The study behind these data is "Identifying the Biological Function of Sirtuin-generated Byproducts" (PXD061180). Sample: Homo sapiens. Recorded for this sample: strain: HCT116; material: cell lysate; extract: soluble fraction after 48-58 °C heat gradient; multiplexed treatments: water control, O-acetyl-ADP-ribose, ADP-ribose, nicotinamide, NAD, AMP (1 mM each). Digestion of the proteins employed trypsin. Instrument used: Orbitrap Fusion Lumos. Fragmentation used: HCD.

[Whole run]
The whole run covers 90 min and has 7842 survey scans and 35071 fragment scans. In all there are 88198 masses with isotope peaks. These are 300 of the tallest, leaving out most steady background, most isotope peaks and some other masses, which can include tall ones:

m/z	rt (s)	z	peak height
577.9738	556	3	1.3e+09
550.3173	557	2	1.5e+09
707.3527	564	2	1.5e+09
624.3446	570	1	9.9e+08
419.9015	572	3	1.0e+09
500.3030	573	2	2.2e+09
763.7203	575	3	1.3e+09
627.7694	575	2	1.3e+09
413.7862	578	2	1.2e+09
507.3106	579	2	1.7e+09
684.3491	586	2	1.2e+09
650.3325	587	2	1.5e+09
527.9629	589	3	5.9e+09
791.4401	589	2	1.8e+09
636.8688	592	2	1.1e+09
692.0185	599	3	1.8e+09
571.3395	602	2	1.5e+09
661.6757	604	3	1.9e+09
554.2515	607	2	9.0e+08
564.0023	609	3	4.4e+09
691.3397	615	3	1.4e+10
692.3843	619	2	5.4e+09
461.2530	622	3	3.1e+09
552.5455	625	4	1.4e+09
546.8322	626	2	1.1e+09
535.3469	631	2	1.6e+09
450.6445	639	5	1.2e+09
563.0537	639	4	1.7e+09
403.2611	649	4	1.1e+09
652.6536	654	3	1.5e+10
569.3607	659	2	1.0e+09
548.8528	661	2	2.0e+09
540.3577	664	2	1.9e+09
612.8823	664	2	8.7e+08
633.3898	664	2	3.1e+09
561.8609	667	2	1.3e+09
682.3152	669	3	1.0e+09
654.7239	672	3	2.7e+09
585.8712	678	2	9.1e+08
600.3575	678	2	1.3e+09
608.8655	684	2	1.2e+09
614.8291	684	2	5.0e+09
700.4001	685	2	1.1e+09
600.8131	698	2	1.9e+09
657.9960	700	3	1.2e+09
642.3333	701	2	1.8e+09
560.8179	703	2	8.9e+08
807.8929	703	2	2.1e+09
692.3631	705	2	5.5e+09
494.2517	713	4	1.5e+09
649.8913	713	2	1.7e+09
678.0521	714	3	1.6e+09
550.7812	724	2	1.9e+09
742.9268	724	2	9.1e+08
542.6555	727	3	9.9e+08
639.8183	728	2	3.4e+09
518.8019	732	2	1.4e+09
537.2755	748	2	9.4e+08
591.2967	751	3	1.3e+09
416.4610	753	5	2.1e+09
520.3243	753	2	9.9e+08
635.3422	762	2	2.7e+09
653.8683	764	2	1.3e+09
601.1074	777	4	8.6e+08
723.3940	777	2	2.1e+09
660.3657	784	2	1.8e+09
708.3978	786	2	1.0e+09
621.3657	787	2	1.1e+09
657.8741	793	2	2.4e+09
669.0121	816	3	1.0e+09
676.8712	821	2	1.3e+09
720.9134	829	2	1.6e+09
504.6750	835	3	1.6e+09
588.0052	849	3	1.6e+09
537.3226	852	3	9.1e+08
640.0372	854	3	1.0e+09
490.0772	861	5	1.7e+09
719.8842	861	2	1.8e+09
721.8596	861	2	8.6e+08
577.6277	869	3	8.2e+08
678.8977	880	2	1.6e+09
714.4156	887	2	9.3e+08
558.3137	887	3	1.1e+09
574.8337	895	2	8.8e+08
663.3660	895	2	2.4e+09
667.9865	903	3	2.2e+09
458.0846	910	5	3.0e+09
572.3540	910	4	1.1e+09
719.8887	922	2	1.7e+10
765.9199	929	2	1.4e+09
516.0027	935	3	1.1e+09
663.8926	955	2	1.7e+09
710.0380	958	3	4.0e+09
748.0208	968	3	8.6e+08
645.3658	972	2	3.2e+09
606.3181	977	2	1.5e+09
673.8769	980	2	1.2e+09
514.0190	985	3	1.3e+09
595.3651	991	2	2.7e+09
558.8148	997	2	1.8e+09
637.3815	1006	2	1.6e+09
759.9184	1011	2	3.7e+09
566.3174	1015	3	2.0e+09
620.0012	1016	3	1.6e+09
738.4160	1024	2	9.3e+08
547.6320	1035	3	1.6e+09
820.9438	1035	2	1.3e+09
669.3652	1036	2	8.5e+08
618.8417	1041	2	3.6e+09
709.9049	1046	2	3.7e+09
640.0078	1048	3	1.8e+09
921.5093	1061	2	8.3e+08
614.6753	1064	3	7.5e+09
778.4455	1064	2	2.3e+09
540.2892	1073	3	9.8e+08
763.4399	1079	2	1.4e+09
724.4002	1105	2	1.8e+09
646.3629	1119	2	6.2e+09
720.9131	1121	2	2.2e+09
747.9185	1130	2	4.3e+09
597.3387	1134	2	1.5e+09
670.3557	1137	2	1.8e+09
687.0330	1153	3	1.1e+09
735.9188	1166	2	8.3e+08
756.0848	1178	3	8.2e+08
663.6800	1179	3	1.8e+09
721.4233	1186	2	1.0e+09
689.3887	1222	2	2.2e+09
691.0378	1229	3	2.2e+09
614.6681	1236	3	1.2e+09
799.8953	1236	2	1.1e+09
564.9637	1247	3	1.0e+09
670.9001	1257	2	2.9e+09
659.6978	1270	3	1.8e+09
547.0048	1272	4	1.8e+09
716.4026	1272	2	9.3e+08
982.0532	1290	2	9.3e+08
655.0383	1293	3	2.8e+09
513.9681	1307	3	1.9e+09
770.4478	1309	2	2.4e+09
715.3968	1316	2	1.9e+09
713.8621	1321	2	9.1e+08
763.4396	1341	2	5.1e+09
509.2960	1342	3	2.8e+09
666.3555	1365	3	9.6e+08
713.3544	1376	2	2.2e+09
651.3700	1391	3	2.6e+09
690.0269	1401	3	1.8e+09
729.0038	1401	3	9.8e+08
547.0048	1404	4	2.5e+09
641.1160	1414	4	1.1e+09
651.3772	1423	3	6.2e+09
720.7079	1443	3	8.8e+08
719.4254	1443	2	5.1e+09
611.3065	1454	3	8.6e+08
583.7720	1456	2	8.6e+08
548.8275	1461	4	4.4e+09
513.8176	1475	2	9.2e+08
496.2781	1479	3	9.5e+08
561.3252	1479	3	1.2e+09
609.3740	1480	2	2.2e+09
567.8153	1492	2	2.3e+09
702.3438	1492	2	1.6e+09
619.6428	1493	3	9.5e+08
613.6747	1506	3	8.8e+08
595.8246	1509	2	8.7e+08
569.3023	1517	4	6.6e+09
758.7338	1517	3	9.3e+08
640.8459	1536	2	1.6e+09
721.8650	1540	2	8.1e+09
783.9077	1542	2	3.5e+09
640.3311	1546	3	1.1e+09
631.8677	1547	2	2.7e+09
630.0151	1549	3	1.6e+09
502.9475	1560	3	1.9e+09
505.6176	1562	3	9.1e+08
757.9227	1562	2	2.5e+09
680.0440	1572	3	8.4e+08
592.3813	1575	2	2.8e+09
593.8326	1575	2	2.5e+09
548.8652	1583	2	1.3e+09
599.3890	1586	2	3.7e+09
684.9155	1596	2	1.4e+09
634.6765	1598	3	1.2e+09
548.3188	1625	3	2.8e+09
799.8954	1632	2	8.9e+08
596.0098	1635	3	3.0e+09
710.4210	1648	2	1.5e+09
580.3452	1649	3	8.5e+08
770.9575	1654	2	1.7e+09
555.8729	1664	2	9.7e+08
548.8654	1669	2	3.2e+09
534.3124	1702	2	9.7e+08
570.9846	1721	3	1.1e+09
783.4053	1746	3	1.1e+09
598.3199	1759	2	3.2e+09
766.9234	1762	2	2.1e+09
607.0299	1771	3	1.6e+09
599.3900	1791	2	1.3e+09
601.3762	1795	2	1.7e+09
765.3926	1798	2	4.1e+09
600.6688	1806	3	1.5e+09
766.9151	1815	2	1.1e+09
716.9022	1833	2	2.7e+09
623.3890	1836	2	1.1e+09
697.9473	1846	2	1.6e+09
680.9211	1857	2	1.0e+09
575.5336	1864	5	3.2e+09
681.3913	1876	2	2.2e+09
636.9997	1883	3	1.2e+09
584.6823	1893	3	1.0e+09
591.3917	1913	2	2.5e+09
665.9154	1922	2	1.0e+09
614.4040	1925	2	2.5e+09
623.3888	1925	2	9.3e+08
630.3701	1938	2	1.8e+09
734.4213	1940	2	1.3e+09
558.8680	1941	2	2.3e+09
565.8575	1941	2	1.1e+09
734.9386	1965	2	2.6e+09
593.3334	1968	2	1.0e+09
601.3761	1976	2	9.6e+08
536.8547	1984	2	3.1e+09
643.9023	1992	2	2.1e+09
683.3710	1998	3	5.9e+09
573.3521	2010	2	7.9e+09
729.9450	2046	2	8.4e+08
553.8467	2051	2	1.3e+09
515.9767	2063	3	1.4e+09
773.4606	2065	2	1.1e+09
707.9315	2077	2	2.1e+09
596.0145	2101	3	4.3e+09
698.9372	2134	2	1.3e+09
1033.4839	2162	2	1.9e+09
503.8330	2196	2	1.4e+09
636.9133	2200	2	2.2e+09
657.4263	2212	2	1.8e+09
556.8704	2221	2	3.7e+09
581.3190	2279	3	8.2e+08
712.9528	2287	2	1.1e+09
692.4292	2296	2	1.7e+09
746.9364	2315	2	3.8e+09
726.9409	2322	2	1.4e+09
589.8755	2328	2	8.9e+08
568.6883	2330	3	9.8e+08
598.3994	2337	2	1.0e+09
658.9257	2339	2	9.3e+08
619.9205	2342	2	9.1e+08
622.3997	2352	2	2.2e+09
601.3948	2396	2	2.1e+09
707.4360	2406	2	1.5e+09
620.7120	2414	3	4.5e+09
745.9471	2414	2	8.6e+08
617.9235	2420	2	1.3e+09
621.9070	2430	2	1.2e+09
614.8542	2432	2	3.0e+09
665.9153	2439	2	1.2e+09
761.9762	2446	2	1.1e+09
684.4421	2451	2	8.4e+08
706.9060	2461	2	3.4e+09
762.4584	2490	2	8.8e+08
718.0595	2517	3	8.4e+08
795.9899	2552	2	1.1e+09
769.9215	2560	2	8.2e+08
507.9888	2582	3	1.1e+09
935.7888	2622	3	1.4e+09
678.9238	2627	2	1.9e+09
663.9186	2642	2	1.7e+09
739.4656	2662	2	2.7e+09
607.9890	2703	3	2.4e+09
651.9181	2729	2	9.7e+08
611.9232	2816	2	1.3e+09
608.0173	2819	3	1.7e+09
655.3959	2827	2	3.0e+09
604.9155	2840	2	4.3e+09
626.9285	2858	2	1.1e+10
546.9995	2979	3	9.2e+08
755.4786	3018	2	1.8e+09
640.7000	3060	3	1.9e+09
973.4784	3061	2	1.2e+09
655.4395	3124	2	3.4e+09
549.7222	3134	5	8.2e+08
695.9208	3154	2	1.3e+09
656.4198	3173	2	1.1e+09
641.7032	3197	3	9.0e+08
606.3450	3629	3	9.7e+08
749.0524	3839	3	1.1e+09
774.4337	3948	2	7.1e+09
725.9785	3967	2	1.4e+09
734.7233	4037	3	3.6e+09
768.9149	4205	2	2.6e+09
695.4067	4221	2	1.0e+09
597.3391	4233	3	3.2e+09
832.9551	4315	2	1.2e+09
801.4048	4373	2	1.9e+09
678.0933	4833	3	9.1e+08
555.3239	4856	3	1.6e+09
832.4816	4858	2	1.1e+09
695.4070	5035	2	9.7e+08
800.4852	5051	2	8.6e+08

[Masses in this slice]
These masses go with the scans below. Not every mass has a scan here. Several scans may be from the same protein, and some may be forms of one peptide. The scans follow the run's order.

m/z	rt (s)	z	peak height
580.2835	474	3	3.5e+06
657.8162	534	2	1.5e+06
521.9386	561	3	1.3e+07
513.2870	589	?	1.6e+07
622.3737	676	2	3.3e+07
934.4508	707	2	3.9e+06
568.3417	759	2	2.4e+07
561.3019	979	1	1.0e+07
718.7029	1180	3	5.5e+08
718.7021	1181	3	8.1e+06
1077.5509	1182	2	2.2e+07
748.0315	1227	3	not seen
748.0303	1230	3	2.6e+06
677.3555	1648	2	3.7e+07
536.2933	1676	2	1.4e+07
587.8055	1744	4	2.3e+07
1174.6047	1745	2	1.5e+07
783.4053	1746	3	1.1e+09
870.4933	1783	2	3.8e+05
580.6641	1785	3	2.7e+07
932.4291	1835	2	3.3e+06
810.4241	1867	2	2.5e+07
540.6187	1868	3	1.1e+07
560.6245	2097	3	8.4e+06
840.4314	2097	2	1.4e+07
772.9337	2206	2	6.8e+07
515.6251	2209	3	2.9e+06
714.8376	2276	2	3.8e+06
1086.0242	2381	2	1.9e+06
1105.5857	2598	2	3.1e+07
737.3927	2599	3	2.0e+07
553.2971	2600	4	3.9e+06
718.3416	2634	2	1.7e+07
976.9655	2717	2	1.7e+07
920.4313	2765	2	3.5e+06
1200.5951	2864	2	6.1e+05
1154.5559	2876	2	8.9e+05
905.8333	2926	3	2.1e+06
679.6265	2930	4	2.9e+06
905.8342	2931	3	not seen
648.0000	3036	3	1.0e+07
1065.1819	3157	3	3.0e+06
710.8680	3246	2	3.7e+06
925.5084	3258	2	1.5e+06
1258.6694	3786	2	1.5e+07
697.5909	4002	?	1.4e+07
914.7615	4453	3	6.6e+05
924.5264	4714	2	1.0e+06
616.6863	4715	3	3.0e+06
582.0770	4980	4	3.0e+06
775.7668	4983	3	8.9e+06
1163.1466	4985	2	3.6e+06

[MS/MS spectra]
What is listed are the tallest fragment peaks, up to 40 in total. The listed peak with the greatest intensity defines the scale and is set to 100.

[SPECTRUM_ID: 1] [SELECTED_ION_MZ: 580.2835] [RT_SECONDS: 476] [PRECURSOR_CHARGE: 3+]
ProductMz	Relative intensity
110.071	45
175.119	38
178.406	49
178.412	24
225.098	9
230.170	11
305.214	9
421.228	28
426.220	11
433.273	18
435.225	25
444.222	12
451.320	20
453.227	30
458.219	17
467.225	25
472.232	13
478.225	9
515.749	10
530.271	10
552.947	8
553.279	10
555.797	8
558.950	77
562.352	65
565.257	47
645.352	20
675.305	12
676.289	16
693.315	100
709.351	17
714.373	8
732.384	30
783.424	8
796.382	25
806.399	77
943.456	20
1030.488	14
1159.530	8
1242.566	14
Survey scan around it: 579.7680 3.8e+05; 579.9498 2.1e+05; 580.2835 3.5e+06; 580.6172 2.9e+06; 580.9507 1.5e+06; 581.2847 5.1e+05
Shortlist: {"[+304.2071]-QM[+15.9949]ESHIQSTSDR": 0.99}
Source protein: Importin subunit beta-1 (KPNB1, Q14974)
Fragment assignments:
ion	m/z
y6	693.315
p-CH4SO+++	558.950
y7	806.399
y5	565.257
imm(H)	110.071
y1	175.119
b4-CH4SO	732.384
b5++	467.225
b4	796.382
b3-CH4SO	645.352
y8	943.456
b1	433.273
b5-H2O++	458.219
b3	709.351
y6-NH3	676.289
y9	1030.488
y11-CH4SO	1242.566
y8++	472.232
y6-H2O	675.305
y9++	515.749
y4	478.225
int. SH	225.098
whole tag	305.214
y10	1159.530

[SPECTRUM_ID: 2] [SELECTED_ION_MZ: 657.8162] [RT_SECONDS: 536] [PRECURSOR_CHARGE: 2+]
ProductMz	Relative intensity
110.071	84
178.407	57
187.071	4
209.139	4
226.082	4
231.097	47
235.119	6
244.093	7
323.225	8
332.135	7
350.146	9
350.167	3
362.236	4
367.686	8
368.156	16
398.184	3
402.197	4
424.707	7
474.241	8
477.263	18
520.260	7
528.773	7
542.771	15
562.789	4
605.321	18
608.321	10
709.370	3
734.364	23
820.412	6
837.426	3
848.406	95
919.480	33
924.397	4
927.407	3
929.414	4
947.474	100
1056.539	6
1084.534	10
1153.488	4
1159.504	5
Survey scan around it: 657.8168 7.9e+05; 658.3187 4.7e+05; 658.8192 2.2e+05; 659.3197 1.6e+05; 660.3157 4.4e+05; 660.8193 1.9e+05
Shortlist: {"[+304.2071]-GDQENVHPD": 0.99}
Source protein: Importin subunit beta-1 (KPNB1, Q14974)
Fragment assignments:
ion	m/z
b6	947.474
b5	848.406
imm(H)	110.071
y2	231.097
a6	919.480
b4	734.364
b2	477.263
b3	605.321
y3	368.156
b7++	542.771
b7	1084.534
y3-H2O	350.146
int. DQ	244.093
a5	820.412
a7	1056.539
int. HP	235.119
b1	362.236

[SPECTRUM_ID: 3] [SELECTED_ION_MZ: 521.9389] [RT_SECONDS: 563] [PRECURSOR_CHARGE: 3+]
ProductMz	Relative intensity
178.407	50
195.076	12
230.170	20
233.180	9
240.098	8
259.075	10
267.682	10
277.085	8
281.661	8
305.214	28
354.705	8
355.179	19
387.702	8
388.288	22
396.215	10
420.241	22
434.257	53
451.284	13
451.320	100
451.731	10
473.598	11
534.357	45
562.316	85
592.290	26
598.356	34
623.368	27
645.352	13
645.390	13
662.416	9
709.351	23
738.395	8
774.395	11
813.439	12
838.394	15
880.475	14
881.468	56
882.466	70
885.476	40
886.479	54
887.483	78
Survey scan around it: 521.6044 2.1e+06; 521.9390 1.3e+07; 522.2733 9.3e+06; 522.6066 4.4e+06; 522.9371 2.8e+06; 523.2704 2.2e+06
Shortlist: {"[+304.2071]-EQM[+15.9949]EQM[+15.9949]K[+304.2071]": 0.99}
Source protein: Protein FAM50A (FAM50A, Q14320)
Fragment assignments:
ion	m/z
y1	451.320
b2	562.316
b1	434.257
y2-CH4SO	534.357
y2	598.356
whole tag	305.214
b3	709.351
b4	838.394
b3-CH4SO	645.352
b4-CH4SO	774.395
y3-CH4SO	662.416

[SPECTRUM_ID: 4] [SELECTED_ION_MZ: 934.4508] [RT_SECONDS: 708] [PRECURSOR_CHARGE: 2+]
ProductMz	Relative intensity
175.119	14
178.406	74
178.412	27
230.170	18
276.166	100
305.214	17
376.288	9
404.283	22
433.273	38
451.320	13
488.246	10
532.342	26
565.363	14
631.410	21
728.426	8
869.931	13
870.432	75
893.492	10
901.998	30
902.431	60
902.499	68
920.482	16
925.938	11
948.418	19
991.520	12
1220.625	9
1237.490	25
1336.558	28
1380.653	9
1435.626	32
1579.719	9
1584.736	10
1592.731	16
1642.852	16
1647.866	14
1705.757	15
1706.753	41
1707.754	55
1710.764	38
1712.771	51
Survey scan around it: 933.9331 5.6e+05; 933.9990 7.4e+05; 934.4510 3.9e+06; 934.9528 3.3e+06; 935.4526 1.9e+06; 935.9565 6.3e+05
Shortlist: {"[+304.2071]-QVVC[+57.0215]EATQC[+57.0215]PDTR": 0.99}
Source protein: Importin subunit beta-1 (KPNB1, Q14974)
Fragment assignments:
ion	m/z
y2	276.166
b1	433.273
y12	1435.626
y11	1336.558
b2	532.342
y10	1237.490
b3	631.410
y8	948.418
whole tag	305.214
b11	1592.731
b5	920.482
y1	175.119
b6	991.520
p-NH3++	925.938
y4	488.246
b9	1380.653
b8	1220.625

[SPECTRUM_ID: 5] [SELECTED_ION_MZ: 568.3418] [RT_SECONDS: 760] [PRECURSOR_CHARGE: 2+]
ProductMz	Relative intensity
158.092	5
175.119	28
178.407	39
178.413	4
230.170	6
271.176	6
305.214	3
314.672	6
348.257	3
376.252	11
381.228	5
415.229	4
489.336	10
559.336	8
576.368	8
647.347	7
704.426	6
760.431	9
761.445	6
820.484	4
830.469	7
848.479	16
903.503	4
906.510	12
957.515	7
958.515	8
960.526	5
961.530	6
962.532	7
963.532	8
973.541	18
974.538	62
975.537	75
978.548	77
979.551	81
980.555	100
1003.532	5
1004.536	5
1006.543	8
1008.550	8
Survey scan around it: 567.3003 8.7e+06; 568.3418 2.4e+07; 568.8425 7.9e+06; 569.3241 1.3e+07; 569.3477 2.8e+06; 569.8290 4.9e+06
Shortlist: {"[+304.2071]-ALSQGSLR": 0.99}
Source protein: Opioid growth factor receptor (OGFR, Q9NZT2)
Fragment assignments:
ion	m/z
y1	175.119
b6	848.479
b1	376.252
b2	489.336
y7	760.431
b3	576.368
p-H2O++	559.336
y6	647.347
b6-H2O	830.469
y2-NH3	271.176
b4	704.426
b5	761.445
y1-NH3	158.092
y4-NH3	415.229
a6	820.484
whole tag	305.214
a1	348.257

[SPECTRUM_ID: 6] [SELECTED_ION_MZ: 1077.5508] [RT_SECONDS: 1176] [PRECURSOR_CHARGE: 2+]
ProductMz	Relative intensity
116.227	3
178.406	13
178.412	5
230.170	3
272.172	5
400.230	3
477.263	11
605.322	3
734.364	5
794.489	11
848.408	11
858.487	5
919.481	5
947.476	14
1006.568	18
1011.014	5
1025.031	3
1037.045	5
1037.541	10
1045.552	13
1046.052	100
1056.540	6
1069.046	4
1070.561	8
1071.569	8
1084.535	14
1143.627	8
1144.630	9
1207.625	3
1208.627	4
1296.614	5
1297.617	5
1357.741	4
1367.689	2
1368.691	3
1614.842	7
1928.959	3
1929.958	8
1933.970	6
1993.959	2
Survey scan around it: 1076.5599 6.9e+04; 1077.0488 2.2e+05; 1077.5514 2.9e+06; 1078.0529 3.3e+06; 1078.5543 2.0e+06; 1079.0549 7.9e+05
Compared with scan 2, the neutral mass is about 839.47 Da heavier. Shared peaks include that scan's b2, b3, b4, b5, b6 and b7. Moved by the same mass: that scan's y2 to 1070.561 (y9 here), y3 to 1207.625 (y10 here).
Shortlist: {"[+304.2071]-GDQENVHPDVM[+15.9949]LVQPR": 0.99}
Source protein: Importin subunit beta-1 (KPNB1, Q14974)
Fragment assignments:
ion	m/z
y9-CH4SO	1006.568
b7	1084.535
b6	947.476
p-CH4SO++	1045.552
y7-CH4SO	794.489
b5	848.408
b2	477.263
y10-CH4SO iso1	1144.630
y9 iso1	1071.569
y9	1070.561
y10-CH4SO	1143.627
a7	1056.540
b9 iso1	1297.617
y2	272.172
a6	919.481
y7	858.487
b9	1296.614
b4	734.364
y10 iso1	1208.627
p-NH3++	1069.046
y3	400.230
y10	1207.625
b3	605.322

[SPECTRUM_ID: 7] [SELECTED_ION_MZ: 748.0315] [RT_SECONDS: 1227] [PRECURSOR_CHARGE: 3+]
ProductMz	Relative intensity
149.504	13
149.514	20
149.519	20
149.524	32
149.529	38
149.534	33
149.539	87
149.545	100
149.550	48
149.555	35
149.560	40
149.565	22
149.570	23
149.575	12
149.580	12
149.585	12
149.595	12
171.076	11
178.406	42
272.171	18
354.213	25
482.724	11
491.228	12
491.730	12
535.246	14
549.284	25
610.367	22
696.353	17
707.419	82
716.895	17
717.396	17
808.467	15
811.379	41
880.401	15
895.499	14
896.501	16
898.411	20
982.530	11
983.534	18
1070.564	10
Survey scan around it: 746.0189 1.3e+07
Shortlist: {"[+304.2071]-EDFDSTSSSSSTPPLQPR": 0.99}
Source protein: Cullin-4B (CUL4B, Q13620)
Fragment assignments:
ion	m/z
y6	707.419
b4	811.379
b2	549.284
y6++	354.213
y5	610.367
b5	898.411
y2	272.171
b3	696.353
y7	808.467
b5-H2O	880.401
y8	895.499
y9	982.530

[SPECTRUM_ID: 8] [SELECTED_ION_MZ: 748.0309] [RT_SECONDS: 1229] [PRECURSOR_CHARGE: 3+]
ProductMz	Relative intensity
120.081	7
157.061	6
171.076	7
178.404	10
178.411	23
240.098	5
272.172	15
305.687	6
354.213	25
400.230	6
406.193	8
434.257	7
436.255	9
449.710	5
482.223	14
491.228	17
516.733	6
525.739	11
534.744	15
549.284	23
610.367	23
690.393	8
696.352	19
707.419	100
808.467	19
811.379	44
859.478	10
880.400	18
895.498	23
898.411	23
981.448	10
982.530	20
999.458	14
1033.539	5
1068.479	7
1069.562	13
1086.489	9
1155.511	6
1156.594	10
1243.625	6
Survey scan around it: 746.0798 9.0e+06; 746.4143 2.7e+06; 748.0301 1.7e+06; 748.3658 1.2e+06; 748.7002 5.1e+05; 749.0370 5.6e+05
Same precursor as scan 7 and at about the same time. Shared peaks include that scan's b5, y2, y5, y6, y6++, y7, y8 and y9.
Shortlist: {"[+304.2071]-EDFDSTSSSSSTPPLQPR": 0.99}
Source protein: Cullin-4B (CUL4B, Q13620)
Fragment assignments:
ion	m/z
y6	707.419
b4	811.379
y6++	354.213
y5	610.367
y8	895.498
b5	898.411
b2	549.284
y9	982.530
b3	696.352
y7	808.467
b5-H2O	880.400
y2	272.172
b6	999.458
y10	1069.562
b6-H2O	981.448
y11	1156.594
int. PPLQ	436.255
b7	1086.489
y6-NH3	690.393
b7-H2O	1068.479
b1	434.257
imm(F)	120.081
y3	400.230
y5++	305.687
y12	1243.625
b8-H2O	1155.511

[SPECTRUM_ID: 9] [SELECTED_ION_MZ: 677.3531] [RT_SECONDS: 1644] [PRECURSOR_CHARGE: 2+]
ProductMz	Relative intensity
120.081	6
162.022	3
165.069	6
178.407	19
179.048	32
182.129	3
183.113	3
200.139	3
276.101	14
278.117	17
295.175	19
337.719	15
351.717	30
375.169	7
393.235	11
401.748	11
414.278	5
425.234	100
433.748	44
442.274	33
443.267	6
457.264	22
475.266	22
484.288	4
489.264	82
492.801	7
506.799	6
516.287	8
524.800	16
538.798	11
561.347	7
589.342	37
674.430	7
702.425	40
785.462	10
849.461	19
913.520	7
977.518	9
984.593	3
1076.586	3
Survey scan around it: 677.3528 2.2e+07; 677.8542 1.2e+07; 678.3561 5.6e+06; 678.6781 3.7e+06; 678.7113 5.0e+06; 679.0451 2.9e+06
Shortlist: {"[+304.2071]-HFIM[+15.9949]QVVC[+57.0215]": 0.99}
Source protein: Importin subunit beta-1 (KPNB1, Q14974)
Fragment assignments:
ion	m/z
b4++	425.234
b5++	489.264
b3	702.425
b2	589.342
b1	442.274
y1	179.048
b4	849.461
y2	278.117
int. M[+15.9949]Q	276.101
b6++	538.798
b4-CH4SO	785.462
b5	977.518
b5-CH4SO	913.520
a3	674.430
a2	561.347
int. M[+15.9949]QV	375.169
imm(F)	120.081
a1	414.278
b6	1076.586

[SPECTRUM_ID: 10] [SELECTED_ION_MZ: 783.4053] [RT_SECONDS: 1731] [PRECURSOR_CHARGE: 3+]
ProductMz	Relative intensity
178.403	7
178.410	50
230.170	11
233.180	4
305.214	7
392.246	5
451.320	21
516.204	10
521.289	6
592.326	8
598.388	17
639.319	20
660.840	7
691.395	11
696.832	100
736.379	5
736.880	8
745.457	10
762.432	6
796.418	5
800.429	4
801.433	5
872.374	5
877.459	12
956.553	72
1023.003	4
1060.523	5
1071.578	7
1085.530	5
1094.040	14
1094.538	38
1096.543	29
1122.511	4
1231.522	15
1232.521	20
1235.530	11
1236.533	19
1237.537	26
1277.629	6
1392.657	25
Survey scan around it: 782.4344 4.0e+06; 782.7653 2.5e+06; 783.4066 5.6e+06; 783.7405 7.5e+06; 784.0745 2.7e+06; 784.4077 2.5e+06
Shortlist: {"[+304.2071]-SEAVADREDDPNFFK[+304.2071]": 0.99}
Source protein: Glutamate dehydrogenase 1, mitochondrial (GLUD1, P00367)
Fragment assignments:
ion	m/z
b10++	696.832
y5	956.553
b10	1392.657
y1	451.320
b9++	639.319
y2	598.388
b6	877.459
b4	691.395
y3	745.457
int. DRED	516.204
b3	592.326
y9++ iso1	736.880
y6	1071.578
whole tag	305.214
b9	1277.629
b2	521.289
b5	762.432
b1	392.246
y9++	736.379

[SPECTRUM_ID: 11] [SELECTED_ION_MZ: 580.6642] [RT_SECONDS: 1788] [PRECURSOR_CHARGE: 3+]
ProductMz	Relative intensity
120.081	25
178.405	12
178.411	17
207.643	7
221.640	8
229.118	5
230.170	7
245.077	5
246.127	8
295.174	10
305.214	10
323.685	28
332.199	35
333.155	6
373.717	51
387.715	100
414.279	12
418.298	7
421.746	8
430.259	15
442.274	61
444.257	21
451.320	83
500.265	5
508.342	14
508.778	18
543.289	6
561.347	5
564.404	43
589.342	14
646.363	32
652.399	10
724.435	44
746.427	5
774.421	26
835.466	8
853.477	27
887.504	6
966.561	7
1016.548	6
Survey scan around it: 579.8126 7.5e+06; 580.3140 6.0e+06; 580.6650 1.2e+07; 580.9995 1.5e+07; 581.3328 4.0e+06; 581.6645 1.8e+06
Shortlist: {"[+304.2071]-HFGQLEC[+57.0215]LK[+304.2071]": 0.99}
Source protein: AP-1 complex subunit gamma-1 (AP1G1, O43747)
Fragment assignments:
ion	m/z
b4++	387.715
y1	451.320
b1	442.274
y3	724.435
y2	564.404
b3	646.363
b3++	323.685
y4	853.477
b4	774.421
imm(F)	120.081
b5++	444.257
b6++	508.778
b2	589.342
a1	414.279
b2++	295.174
whole tag	305.214
b1++	221.640
y4-H2O	835.466
y5	966.561
b6	1016.548
int. FGQ	333.155
b5	887.504
a4	746.427
b6-NH3++	500.265
a2	561.347

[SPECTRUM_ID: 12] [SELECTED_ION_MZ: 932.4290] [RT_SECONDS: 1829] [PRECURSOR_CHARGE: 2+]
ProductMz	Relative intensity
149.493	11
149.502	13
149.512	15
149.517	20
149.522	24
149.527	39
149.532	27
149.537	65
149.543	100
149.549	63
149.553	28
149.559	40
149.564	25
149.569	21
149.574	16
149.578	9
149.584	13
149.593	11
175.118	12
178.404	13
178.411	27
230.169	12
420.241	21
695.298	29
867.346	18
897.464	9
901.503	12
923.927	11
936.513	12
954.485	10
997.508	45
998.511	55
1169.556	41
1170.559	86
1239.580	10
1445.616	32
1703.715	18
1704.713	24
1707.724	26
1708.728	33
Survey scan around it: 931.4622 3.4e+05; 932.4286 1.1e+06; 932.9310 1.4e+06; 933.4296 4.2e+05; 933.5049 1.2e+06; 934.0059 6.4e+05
Shortlist: {"[+304.2071]-DC[+57.0215]N[+0.9840]GDTPNLSFYR": 0.65}
Source protein: Opioid growth factor receptor (OGFR, Q9NZT2), if the peptide is right
Fragment assignments:
ion	m/z
y8 iso1	998.511
y8	997.508
y10	1169.556
b3	695.298
b1	420.241
b5	867.346
y1	175.118

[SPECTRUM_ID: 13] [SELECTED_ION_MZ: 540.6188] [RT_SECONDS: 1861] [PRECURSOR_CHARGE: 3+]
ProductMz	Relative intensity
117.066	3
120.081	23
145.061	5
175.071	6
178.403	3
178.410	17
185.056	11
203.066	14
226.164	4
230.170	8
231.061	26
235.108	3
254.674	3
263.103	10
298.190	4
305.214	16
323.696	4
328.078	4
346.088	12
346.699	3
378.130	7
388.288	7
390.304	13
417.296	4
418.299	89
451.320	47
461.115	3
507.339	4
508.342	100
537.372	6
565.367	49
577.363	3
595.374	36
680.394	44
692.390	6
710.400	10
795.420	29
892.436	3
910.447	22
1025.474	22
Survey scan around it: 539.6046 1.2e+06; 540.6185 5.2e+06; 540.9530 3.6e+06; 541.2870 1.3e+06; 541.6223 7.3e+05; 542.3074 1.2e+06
Shortlist: {"[+304.2071]-LFDDDDSGK[+304.2071]": 0.99}
Source protein: Centrin-3 (CETN3, O15182)
Fragment assignments:
ion	m/z
y2	508.342
b1	418.299
b2	565.367
y1	451.320
b3	680.394
y3	595.374
b4	795.420
int. DD	231.061
imm(F)	120.081
b6	1025.474
b5	910.447
whole tag	305.214
int. DS	203.066
a1	390.304
int. DDD	346.088
int. DS-H2O	185.056
y4	710.400
int. FD	263.103
int. FDD	378.130
a2	537.372
int. DS-CO	175.071
y4-H2O	692.390
int. SG	145.061
y3++	298.190
y1++	226.164
y2++	254.674
int. SG-CO	117.066
int. DDDD	461.115
y4-H2O++	346.699
y3-H2O	577.363
b5-H2O	892.436
int. FD-CO	235.108

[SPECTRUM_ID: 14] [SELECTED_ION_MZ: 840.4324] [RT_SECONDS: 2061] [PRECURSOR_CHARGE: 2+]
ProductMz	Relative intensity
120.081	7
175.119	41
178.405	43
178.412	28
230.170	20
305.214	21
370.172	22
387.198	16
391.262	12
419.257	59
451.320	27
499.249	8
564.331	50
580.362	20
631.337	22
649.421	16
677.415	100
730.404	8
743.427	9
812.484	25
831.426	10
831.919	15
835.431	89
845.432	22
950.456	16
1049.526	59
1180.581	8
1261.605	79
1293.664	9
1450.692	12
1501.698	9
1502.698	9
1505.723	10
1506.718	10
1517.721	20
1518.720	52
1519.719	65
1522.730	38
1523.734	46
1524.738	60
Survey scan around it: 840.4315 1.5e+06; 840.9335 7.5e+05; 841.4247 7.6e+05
Shortlist: {"[+304.2071]-NPDVDTSFLPDR": 0.99}
Source protein: Protein FAM50A (FAM50A, Q14320) (or a close relative)
Fragment assignments:
ion	m/z
y7	835.431
y11	1261.605
y9	1049.526
b1	419.257
y1	175.119
b5	845.432
y3-NH3	370.172
b3	631.337
whole tag	305.214
y8	950.456
y3	387.198
p-NH3++	831.919
a1	391.262
p-H2O++	831.426
b9	1293.664
b8	1180.581
b4	730.404
imm(F)	120.081

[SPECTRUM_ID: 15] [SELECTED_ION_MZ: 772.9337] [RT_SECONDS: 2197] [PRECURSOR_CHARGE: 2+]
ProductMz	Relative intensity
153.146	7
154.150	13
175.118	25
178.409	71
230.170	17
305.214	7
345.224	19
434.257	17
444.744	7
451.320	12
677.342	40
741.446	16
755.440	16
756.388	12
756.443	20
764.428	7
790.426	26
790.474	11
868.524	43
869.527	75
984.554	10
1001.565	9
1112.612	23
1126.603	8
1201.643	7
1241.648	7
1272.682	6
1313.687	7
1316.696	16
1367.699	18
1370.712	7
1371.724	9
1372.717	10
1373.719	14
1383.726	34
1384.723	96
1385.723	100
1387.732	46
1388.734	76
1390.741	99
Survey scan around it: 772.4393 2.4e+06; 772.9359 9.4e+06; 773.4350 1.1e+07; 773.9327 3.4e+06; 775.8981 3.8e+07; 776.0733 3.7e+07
Shortlist: {"[+304.2071]-EQDLPLAEAVR": 0.99}
Source protein: Synapse-associated protein 1 (SYAP1, Q96A49)
Fragment assignments:
ion	m/z
y8	868.524
b3	677.342
b4	790.426
y1	175.118
y3	345.224
b1	434.257
y7	755.440
whole tag	305.214

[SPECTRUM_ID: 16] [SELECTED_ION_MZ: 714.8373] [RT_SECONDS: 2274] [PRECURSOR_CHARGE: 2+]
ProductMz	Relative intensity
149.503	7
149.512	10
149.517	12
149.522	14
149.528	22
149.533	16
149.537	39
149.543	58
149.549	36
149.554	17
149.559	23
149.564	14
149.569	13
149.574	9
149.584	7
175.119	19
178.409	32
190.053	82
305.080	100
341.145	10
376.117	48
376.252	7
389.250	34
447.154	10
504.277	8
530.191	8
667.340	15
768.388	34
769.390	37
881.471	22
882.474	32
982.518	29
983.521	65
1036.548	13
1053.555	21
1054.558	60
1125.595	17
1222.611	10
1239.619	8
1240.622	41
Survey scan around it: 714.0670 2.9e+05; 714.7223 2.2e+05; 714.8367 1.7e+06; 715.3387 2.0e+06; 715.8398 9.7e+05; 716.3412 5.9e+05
Shortlist: {"[+42.0106]-M[+15.9949]DAATLTYDTLR": 0.99}
Source protein: Cysteine protease ATG4B (ATG4B, Q9Y4P1)
Fragment assignments:
ion	m/z
b2	305.080
b1	190.053
b3	376.117
y3	389.250
y6	768.388
y8	982.518
y7	881.471
y9	1053.555
y1	175.119
y5	667.340
b4	447.154
y4	504.277
b5-H2O	530.191
y11	1239.619

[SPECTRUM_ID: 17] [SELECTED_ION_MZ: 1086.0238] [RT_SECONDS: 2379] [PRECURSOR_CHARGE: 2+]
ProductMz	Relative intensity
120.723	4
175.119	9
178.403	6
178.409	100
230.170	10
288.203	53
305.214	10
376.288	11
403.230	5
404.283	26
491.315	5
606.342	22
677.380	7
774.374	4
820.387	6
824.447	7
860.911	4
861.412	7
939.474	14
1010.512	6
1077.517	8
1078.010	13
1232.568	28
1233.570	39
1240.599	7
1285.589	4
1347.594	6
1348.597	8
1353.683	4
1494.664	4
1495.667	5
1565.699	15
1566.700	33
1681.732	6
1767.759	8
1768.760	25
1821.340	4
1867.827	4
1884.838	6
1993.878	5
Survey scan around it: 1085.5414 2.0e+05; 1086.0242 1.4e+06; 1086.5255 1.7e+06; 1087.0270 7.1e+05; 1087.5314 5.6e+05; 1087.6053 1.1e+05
Shortlist: {"[+304.2071]-VSDAFDAC[+57.0215]NLNQEDLR": 0.99}
Source protein: Synapse-associated protein 1 (SYAP1, Q96A49)
Fragment assignments:
ion	m/z
y2	288.203
y10 iso1	1233.570
y10	1232.568
b1	404.283
b3	606.342
y13	1565.699
b6	939.474
p-NH3++ iso1	1078.010
a1	376.288
whole tag	305.214
y1	175.119
y11 iso1	1348.597
y15	1767.759
p-NH3++	1077.517
b4	677.380
b5	824.447
y11	1347.594
b7	1010.512
y12 iso1	1495.667
y3	403.230
b2	491.315
y6	774.374
y12	1494.664

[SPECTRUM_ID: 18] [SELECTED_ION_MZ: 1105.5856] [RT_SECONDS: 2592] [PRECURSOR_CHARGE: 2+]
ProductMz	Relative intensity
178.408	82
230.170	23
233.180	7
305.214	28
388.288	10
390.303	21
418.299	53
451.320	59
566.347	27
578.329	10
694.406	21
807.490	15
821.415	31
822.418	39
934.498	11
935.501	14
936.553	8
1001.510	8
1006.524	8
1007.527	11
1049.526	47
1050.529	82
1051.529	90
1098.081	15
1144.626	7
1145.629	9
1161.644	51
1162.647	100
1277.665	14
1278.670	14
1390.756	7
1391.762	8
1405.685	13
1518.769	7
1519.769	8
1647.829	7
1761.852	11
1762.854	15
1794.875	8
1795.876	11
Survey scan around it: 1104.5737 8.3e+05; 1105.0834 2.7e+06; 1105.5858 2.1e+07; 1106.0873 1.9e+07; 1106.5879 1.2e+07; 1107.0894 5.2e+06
Shortlist: {"[+304.2071]-IC[+57.0215]QDIDPEQLQDK[+304.2071]": 0.99}
Source protein: Importin subunit beta-1 (KPNB1, Q14974)
Fragment assignments:
ion	m/z
y1	451.320
b1	418.299
y7	1161.644
b6	1049.526
b4	821.415
whole tag	305.214
y2	566.347
y3	694.406
a1	390.303
y4	807.490
b5	934.498
b2	578.329
y7-NH3 iso1	1145.629
y7-NH3	1144.626

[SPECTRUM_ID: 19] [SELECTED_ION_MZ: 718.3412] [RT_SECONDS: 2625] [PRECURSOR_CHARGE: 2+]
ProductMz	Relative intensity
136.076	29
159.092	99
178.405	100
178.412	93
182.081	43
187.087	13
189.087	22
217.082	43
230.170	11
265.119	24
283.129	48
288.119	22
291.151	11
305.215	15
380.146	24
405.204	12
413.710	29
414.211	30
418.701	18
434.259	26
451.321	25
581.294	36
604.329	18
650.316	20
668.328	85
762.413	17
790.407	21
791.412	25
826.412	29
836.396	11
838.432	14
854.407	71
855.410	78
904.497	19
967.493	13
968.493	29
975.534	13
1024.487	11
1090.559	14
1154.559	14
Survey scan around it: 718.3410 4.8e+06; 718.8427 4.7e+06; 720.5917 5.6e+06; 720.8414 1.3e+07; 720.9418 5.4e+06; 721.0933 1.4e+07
Shortlist: {"[+304.2071]-EM[+15.9949]SWIADTY": 0.99}
Source protein: Glutamate dehydrogenase 1, mitochondrial (GLUD1, P00367) (or a close relative)
Fragment assignments:
ion	m/z
imm(W)	159.092
b3	668.328
b4 iso1	855.410
b4	854.407
y2	283.129
y1	182.081
int. DT	217.082
b2	581.294
imm(Y)	136.076
a4	826.412
b1	434.259
y2-H2O	265.119
y3-H2O	380.146
int. ADT	288.119
int. DT-CO	189.087
b4-CH4SO	790.407
b3-H2O	650.316
b3-CH4SO	604.329
whole tag	305.215
b5	967.493
b4-H2O	836.396

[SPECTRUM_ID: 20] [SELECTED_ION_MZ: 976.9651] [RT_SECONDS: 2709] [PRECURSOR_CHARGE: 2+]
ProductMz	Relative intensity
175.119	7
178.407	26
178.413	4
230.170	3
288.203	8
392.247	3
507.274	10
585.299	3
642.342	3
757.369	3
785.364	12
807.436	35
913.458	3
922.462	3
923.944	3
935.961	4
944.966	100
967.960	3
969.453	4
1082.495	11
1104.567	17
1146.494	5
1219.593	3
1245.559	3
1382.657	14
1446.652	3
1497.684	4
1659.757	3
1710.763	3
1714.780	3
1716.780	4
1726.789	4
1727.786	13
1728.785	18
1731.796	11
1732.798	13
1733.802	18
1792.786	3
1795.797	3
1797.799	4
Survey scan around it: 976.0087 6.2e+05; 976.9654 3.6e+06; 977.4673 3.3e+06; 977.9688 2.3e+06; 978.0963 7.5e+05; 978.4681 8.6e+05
Shortlist: {"[+304.2071]-SDYDM[+15.9949]VDYLNELR": 0.99}
Source protein: Importin subunit beta-1 (KPNB1, Q14974)
Fragment assignments:
ion	m/z
p-CH4SO++	944.966
y6	807.436
y9-CH4SO	1104.567
y11-CH4SO	1382.657
b4	785.364
b7-CH4SO	1082.495
b2	507.274
y2	288.203
y1	175.119
b7	1146.494
y12-CH4SO	1497.684
b1	392.247
y7	922.462
a4	757.369
y10-CH4SO	1219.593
y11	1446.652
a3	642.342
p-H2O++	967.960
b8-CH4SO	1245.559

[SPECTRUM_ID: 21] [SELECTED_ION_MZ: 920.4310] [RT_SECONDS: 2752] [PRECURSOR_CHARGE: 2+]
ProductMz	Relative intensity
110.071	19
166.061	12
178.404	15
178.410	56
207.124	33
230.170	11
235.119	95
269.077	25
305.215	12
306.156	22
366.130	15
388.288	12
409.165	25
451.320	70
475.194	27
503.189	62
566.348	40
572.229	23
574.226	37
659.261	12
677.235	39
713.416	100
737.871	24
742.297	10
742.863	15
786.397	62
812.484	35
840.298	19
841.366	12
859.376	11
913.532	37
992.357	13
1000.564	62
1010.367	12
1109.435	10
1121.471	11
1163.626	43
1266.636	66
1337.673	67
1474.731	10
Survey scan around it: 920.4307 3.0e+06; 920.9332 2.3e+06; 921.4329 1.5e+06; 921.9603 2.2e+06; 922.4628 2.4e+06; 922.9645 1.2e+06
Shortlist: no peptide assigned

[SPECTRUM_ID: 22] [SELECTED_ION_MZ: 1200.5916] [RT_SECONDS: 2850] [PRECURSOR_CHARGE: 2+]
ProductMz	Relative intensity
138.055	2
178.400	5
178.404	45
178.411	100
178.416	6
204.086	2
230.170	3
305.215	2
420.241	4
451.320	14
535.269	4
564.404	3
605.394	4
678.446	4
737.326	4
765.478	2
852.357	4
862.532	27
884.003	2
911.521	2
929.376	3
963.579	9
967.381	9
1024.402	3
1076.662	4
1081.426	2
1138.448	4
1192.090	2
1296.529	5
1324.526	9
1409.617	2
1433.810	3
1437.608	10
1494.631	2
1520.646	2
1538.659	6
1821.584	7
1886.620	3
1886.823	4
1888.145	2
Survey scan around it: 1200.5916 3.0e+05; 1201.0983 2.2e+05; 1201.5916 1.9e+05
Shortlist: {"[+304.2071]-DDSDDDGGGWITPSNIK[+304.2071]": 0.99}
Source protein: RNA-binding protein NOB1 (NOB1, Q9ULX3)
Fragment assignments:
ion	m/z
y5	862.532
y1	451.320
b11	1437.608
y6	963.579
b10	1324.526
b6	967.381
b12	1538.659
a10	1296.529
b9	1138.448
b2	535.269
b5	852.357
y3	678.446
b1	420.241
b4	737.326
y7	1076.662
y11	1433.810
y2	564.404
b7	1024.402
a11	1409.617
b8	1081.426
b12-H2O	1520.646
p-NH3++	1192.090
y4	765.478
whole tag	305.215

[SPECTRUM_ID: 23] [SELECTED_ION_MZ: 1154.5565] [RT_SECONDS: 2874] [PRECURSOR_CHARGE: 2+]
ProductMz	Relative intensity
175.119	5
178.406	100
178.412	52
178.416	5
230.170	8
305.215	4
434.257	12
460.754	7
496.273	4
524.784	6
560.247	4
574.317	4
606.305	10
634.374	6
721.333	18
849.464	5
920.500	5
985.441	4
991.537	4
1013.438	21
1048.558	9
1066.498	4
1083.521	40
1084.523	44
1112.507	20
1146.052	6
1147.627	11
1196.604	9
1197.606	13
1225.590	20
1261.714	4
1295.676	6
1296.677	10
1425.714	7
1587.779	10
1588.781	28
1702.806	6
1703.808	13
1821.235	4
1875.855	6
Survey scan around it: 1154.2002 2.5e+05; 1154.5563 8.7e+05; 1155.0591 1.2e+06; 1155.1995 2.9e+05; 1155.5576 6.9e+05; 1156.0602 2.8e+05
Shortlist: {"[+304.2071]-EGDDYEVIPNSNFYVSR": 0.90}
Source protein: Structural maintenance of chromosomes protein 4 (SMC4, Q9NTJ3)
Fragment assignments:
ion	m/z
y9 iso1	1084.523
y9	1083.521
b6	1013.438
b7	1112.507
b8	1225.590
b4	721.333
b1	434.257
b3	606.305
y13	1587.779
y10	1196.604
p-NH3++	1146.052
y11	1295.676
y14	1702.806
y1	175.119
y9-NH3	1066.498
int. PNSNF	560.247
whole tag	305.215
a6	985.441

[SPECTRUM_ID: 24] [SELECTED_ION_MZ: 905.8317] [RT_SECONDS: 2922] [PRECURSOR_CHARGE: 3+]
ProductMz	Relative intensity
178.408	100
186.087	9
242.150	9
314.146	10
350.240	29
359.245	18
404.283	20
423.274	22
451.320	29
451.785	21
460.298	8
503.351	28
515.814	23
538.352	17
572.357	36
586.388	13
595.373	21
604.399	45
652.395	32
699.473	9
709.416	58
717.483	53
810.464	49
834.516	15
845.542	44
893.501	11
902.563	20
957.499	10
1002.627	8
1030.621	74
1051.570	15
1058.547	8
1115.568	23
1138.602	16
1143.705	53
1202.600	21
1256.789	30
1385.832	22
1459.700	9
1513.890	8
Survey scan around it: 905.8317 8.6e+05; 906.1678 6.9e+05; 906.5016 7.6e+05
Shortlist: {"[+304.2071]-VVTLQGQIIEQSGTM[+15.9949]TGGGSK[+304.2071]": 0.99}
Source protein: Structural maintenance of chromosomes protein 4 (SMC4, Q9NTJ3)
Fragment assignments:
ion	m/z
b7	1030.621
y5	709.416
b4	717.483
b8	1143.705
y6	810.464
b3	604.399
b5	845.542
y4	652.395
b9	1256.789
y1	451.320
b2	503.351
y9	1115.568
b10	1385.832
y10	1202.600
y3	595.373
b6	902.563
b1	404.283
y2	538.352
y10-CH4SO	1138.602
y9-CH4SO	1051.570
b3-H2O	586.388
y7-CH4SO	893.501
y7	957.499
int. QGQ	314.146
b4-H2O	699.473
y12	1459.700
int. LQ	242.150
int. QG	186.087
b11	1513.890
a7	1002.627
y8	1058.547

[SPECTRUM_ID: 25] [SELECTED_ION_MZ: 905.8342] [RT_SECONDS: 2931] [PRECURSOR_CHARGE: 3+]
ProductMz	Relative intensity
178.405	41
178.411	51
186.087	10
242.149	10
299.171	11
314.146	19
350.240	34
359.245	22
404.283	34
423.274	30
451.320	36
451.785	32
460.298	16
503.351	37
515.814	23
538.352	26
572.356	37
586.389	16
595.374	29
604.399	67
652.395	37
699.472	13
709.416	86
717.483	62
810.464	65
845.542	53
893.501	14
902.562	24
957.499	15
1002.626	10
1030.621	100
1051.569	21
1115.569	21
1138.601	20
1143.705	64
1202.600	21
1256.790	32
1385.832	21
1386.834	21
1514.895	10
Same precursor as scan 24 and at about the same time. Shared peaks include scan 24's y2, y3, y4, y5, y6, y7, y9 and y10.
Shortlist: {"[+304.2071]-VVTLQGQIIEQSGTM[+15.9949]TGGGSK[+304.2071]": 0.99}
Source protein: Structural maintenance of chromosomes protein 4 (SMC4, Q9NTJ3)
Fragment assignments:
ion	m/z
b7	1030.621
y5	709.416
b3	604.399
y6	810.464
b8	1143.705
b4	717.483
b5	845.542
b2	503.351
y4	652.395
y1	451.320
b1	404.283
b9	1256.790
y3	595.374
y2	538.352
b6	902.562
y9-CH4SO	1051.569
y10	1202.600
b10 iso1	1386.834
y9	1115.569
b10	1385.832
y10-CH4SO	1138.601
int. QGQ	314.146
b3-H2O	586.389
y7	957.499
y7-CH4SO	893.501
b4-H2O	699.472
int. LQG	299.171
int. QG	186.087
int. LQ	242.149
a7	1002.626

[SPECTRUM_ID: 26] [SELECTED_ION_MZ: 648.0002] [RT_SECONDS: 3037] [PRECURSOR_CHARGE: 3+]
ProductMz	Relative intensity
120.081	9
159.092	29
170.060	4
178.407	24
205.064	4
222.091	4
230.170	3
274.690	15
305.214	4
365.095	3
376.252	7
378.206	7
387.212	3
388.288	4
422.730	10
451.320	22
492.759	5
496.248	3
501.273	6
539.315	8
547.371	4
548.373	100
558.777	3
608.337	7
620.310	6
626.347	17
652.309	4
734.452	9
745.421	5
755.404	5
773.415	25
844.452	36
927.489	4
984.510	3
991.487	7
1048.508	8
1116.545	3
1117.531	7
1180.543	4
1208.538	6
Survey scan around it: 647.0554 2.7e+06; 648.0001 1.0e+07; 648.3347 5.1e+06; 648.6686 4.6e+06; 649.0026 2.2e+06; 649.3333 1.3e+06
Shortlist: {"[+304.2071]-AYSFAM[+15.9949]GC[+57.0215]WPK[+304.2071]": 0.99}
Source protein: ERI1 exoribonuclease 3 (ERI3, O43414)
Fragment assignments:
ion	m/z
y2	548.373
b5	844.452
imm(W)	159.092
b4	773.415
y1	451.320
b3	626.347
y2++	274.690
y3	734.452
imm(F)	120.081
b2	539.315
b7	1048.508
b3-H2O	608.337
b6	991.487
b1	376.252
b8	1208.538
a4	745.421
b4-H2O	755.404
b6-CH4SO	927.489
whole tag	305.214
a8	1180.543
int. M[+15.9949]G	205.064
b7-CH4SO	984.510
int. M[+15.9949]GC[+57.0215]	365.095

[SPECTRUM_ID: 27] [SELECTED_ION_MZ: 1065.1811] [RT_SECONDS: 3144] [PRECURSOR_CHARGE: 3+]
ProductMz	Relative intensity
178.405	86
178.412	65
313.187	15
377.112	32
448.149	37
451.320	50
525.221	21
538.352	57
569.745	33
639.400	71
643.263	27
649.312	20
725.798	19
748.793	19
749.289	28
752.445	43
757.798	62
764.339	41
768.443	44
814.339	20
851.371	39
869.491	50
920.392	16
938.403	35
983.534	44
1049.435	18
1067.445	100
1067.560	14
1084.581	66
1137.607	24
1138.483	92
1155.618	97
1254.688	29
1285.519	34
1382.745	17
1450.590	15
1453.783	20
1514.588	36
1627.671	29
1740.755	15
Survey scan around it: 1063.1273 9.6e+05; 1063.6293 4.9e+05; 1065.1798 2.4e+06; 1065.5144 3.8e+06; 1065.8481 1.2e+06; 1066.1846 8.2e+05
Shortlist: {"[+304.2071]-NDDDSSEAM[+15.9949]NDILAQVATNTETSK[+304.2071]": 0.99}
Source protein: AP-1 complex subunit gamma-1 (AP1G1, O43747)
Fragment assignments:
ion	m/z
b7	1067.445
y8	1155.618
b8	1138.483
y3	639.400
y7	1084.581
y2	538.352
y5	869.491
y1	451.320
y4	768.443
y6	983.534
b4	764.339
b5	851.371
int. AM[+15.9949]ND	448.149
b11	1514.588
b6	938.403
b9	1285.519
int. M[+15.9949]ND	377.112
y9	1254.688
b12	1627.671
y8-H2O	1137.607
b3	649.312
y11	1453.783
b7-H2O	1049.435
y10	1382.745
b6-H2O	920.392
b13	1740.755
b11-CH4SO	1450.590
int. LAQ	313.187
y7-NH3	1067.560

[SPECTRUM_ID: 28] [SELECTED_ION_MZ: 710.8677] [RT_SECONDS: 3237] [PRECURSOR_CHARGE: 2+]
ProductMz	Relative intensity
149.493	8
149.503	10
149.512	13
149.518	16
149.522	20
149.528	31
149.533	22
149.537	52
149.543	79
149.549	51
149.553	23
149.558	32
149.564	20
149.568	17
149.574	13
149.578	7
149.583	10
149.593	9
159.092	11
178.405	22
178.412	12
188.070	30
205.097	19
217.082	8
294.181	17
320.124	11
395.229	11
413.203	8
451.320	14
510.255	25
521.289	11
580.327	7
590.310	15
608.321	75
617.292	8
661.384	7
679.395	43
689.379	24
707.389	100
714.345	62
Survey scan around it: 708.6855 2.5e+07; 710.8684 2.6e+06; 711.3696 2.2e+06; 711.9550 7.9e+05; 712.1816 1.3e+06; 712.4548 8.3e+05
Shortlist: no peptide assigned

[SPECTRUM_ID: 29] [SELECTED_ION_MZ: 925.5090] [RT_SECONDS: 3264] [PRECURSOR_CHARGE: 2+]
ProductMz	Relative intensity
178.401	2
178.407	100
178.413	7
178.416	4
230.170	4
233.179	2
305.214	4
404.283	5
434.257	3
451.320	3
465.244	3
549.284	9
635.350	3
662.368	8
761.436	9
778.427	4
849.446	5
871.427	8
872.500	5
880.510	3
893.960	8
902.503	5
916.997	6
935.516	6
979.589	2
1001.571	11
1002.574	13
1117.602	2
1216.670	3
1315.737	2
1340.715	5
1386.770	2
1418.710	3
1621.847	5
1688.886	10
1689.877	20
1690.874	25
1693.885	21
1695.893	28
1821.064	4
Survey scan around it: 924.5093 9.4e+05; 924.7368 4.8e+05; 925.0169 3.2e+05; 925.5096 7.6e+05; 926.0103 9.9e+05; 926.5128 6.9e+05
Shortlist: {"[+304.2071]-C[+57.0215]AVVDVPFGGAK[+304.2071] and a sodium ion in place of a proton (+21.982 Da), position not fixed by the fragments": 0.40}
Source protein: Glutamate dehydrogenase 1, mitochondrial (GLUD1, P00367) (or a close relative), if the peptide is right
Fragment assignments:
ion	m/z
b5	871.427
p-NH3++	916.997
whole tag	305.214
b3	635.350
b1	465.244
y1	451.320
y7	979.589

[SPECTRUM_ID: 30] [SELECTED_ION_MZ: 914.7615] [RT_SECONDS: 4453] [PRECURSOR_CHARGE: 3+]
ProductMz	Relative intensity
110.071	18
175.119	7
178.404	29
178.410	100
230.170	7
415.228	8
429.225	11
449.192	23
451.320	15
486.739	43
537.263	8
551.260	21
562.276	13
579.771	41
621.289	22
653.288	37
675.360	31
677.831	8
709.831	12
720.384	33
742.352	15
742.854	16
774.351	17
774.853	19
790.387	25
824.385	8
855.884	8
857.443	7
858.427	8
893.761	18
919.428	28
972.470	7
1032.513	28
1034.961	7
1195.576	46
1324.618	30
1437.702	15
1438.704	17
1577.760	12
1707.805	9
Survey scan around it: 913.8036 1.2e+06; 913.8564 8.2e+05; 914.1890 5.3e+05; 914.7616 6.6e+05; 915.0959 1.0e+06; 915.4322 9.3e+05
Shortlist: {"[+304.2071]-GQTEHDEGM[+15.9949]LEYLEDIIGC[+57.0215]GR": 0.99}
Source protein: Structural maintenance of chromosomes protein 4 (SMC4, Q9NTJ3)
Fragment assignments:
ion	m/z
y10	1195.576
b6++	486.739
b8++	579.771
b9++	653.288
b4	720.384
y6	675.360
y11	1324.618
y8	919.428
y9	1032.513
y7	790.387
y4	449.192
b7++	551.260
b11++ iso1	774.853
imm(H)	110.071
y12 iso1	1438.704
b11++	774.351
y12	1437.702
y5	562.276
b10++	709.831
y14-CH4SO	1577.760
b5++	429.225
b12++	855.884
b5	857.443
b6	972.470
y1	175.119

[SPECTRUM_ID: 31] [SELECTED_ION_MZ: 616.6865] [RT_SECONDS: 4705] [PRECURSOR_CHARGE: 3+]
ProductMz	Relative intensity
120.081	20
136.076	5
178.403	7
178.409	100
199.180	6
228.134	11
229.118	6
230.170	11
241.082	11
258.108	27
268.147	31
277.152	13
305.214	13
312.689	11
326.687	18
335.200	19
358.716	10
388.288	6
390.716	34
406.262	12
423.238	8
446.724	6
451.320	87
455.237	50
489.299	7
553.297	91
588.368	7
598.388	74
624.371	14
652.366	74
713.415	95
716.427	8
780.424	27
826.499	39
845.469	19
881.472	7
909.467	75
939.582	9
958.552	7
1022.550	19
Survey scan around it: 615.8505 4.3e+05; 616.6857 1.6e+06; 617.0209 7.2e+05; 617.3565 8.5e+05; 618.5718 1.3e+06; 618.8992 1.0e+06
Shortlist: {"[+304.2071]-TM[+15.9949]VQELLDFK[+304.2071]": 0.99}
Source protein: Cullin-4B (CUL4B, Q13620)
Fragment assignments:
ion	m/z
y3	713.415
b2	553.297
y1	451.320
b5	909.467
b3	652.366
y2	598.388
y4	826.499
int. QE	258.108
b4	780.424
imm(F)	120.081
b5-CH4SO	845.469
b6	1022.550
a3	624.371
whole tag	305.214
b1	406.262
int. VQ	228.134
y5	939.582
b4-CH4SO	716.427
b6-CH4SO	958.552
a5	881.472
b2-CH4SO	489.299
b3-CH4SO	588.368
int. LD	229.118

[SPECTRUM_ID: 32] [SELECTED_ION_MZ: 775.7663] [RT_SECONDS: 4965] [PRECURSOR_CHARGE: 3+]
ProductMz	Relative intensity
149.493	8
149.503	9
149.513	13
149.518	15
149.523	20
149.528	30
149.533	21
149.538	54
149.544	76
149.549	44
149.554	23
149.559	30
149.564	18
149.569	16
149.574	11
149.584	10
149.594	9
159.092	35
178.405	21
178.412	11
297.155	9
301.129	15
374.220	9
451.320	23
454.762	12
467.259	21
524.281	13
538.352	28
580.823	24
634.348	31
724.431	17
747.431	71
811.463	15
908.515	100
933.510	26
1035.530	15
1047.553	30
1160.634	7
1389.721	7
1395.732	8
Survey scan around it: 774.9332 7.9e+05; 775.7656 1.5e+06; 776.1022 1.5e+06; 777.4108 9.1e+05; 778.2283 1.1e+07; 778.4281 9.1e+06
Shortlist: {"[+304.2071]-SNQLWNISAVPSWSK[+304.2071]": 0.99}
Source protein: Serine/threonine-protein phosphatase 2A activator (PTPA, Q15257)
Fragment assignments:
ion	m/z
y5	908.515
b4	747.431
imm(W)	159.092
b3	634.348
b6	1047.553
y2	538.352
b5	933.510
y1	451.320
y3	724.431
int. WN	301.129
y4	811.463
y5++	454.762
b7	1160.634

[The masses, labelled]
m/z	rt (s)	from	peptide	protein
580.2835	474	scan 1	[+304.2071]-QM[+15.9949]ESHIQSTSDR	KPNB1
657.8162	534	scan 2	[+304.2071]-GDQENVHPD	KPNB1
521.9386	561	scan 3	[+304.2071]-EQM[+15.9949]EQM[+15.9949]K[+304.2071]	FAM50A
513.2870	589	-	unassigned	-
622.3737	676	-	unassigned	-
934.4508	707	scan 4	[+304.2071]-QVVC[+57.0215]EATQC[+57.0215]PDTR	KPNB1
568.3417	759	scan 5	[+304.2071]-ALSQGSLR	OGFR
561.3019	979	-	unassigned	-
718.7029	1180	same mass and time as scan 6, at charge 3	[+304.2071]-GDQENVHPDVM[+15.9949]LVQPR	KPNB1
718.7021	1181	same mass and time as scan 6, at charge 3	[+304.2071]-GDQENVHPDVM[+15.9949]LVQPR	KPNB1
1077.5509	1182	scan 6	[+304.2071]-GDQENVHPDVM[+15.9949]LVQPR	KPNB1
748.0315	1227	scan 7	[+304.2071]-EDFDSTSSSSSTPPLQPR	CUL4B
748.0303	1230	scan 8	[+304.2071]-EDFDSTSSSSSTPPLQPR	CUL4B
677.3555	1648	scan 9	[+304.2071]-HFIM[+15.9949]QVVC[+57.0215]	KPNB1
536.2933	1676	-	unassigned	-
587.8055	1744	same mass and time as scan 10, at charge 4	[+304.2071]-SEAVADREDDPNFFK[+304.2071]	GLUD1
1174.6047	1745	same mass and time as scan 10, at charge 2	[+304.2071]-SEAVADREDDPNFFK[+304.2071]	GLUD1
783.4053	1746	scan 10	[+304.2071]-SEAVADREDDPNFFK[+304.2071]	GLUD1
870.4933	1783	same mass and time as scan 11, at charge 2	[+304.2071]-HFGQLEC[+57.0215]LK[+304.2071]	AP1G1
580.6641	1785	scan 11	[+304.2071]-HFGQLEC[+57.0215]LK[+304.2071]	AP1G1
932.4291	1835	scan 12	[+304.2071]-DC[+57.0215]N[+0.9840]GDTPNLSFYR (uncertain)	OGFR, if the peptide is right
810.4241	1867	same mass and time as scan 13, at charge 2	[+304.2071]-LFDDDDSGK[+304.2071]	CETN3
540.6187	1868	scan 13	[+304.2071]-LFDDDDSGK[+304.2071]	CETN3
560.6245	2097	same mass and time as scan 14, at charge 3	[+304.2071]-NPDVDTSFLPDR	FAM50A (or a close relative)
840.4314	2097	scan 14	[+304.2071]-NPDVDTSFLPDR	FAM50A (or a close relative)
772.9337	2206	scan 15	[+304.2071]-EQDLPLAEAVR	SYAP1
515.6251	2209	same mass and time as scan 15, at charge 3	[+304.2071]-EQDLPLAEAVR	SYAP1
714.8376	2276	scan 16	[+42.0106]-M[+15.9949]DAATLTYDTLR	ATG4B
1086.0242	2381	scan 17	[+304.2071]-VSDAFDAC[+57.0215]NLNQEDLR	SYAP1
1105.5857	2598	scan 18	[+304.2071]-IC[+57.0215]QDIDPEQLQDK[+304.2071]	KPNB1
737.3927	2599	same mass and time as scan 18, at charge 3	[+304.2071]-IC[+57.0215]QDIDPEQLQDK[+304.2071]	KPNB1
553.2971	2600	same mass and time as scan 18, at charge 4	[+304.2071]-IC[+57.0215]QDIDPEQLQDK[+304.2071]	KPNB1
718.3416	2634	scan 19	[+304.2071]-EM[+15.9949]SWIADTY	GLUD1 (or a close relative)
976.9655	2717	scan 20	[+304.2071]-SDYDM[+15.9949]VDYLNELR	KPNB1
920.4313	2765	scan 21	unassigned	-
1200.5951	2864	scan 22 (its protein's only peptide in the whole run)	[+304.2071]-DDSDDDGGGWITPSNIK[+304.2071]	NOB1 (rests on one peptide)
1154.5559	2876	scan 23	[+304.2071]-EGDDYEVIPNSNFYVSR	SMC4
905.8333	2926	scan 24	[+304.2071]-VVTLQGQIIEQSGTM[+15.9949]TGGGSK[+304.2071]	SMC4
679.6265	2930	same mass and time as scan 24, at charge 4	[+304.2071]-VVTLQGQIIEQSGTM[+15.9949]TGGGSK[+304.2071]	SMC4
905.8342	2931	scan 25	[+304.2071]-VVTLQGQIIEQSGTM[+15.9949]TGGGSK[+304.2071]	SMC4
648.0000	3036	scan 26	[+304.2071]-AYSFAM[+15.9949]GC[+57.0215]WPK[+304.2071]	ERI3
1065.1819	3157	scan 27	[+304.2071]-NDDDSSEAM[+15.9949]NDILAQVATNTETSK[+304.2071]	AP1G1
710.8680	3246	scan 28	unassigned	-
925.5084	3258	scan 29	[+304.2071]-C[+57.0215]AVVDVPFGGAK[+304.2071] plus a sodium ion in place of a proton (+21.982 Da), site not determined (only a guess)	GLUD1 (or a close relative), if the peptide is right
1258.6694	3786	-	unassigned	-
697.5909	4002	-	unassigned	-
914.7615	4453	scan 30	[+304.2071]-GQTEHDEGM[+15.9949]LEYLEDIIGC[+57.0215]GR	SMC4
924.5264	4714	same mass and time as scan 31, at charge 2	[+304.2071]-TM[+15.9949]VQELLDFK[+304.2071]	CUL4B
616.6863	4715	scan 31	[+304.2071]-TM[+15.9949]VQELLDFK[+304.2071]	CUL4B
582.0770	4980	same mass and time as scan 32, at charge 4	[+304.2071]-SNQLWNISAVPSWSK[+304.2071]	PTPA
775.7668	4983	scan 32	[+304.2071]-SNQLWNISAVPSWSK[+304.2071]	PTPA
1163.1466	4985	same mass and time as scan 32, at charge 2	[+304.2071]-SNQLWNISAVPSWSK[+304.2071]	PTPA

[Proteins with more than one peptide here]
- Scans 1, 2, 4, 6, 9, 18 and 20: 7 peptides of Importin subunit beta-1 (KPNB1, Q14974). These scans cover residues 157-169, 216-232, 563-574, 750-762 and 778-793 of its 876 residues.
- Scans 3 and 14: 2 peptides of Protein FAM50A (FAM50A, Q14320). These scans cover residues 26-32 and 159-170 of its 339 residues. 1 of the peptides could also come from a close relative.
- Scans 7, 8 and 31: 2 peptides of Cullin-4B (CUL4B, Q13620). These scans cover residues 74-91 and 514-523 of its 913 residues.
- Scans 10 and 19: 2 peptides of Glutamate dehydrogenase 1, mitochondrial (GLUD1, P00367). These scans cover residues 54-68 and 232-240 of its 558 residues. 1 of the peptides could also come from a close relative. Scan 29 may belong here too.
- Scans 11 and 27: 2 peptides of AP-1 complex subunit gamma-1 (AP1G1, O43747). These scans cover residues 64-72 and 259-282 of its 822 residues.
- Scans 15 and 17: 2 peptides of Synapse-associated protein 1 (SYAP1, Q96A49). These scans cover residues 235-245 and 276-291 of its 352 residues.
- Scans 23, 24, 25 and 30: 3 peptides of Structural maintenance of chromosomes protein 4 (SMC4, Q9NTJ3). These scans cover residues 171-187, 242-262 and 737-757 of its 1288 residues.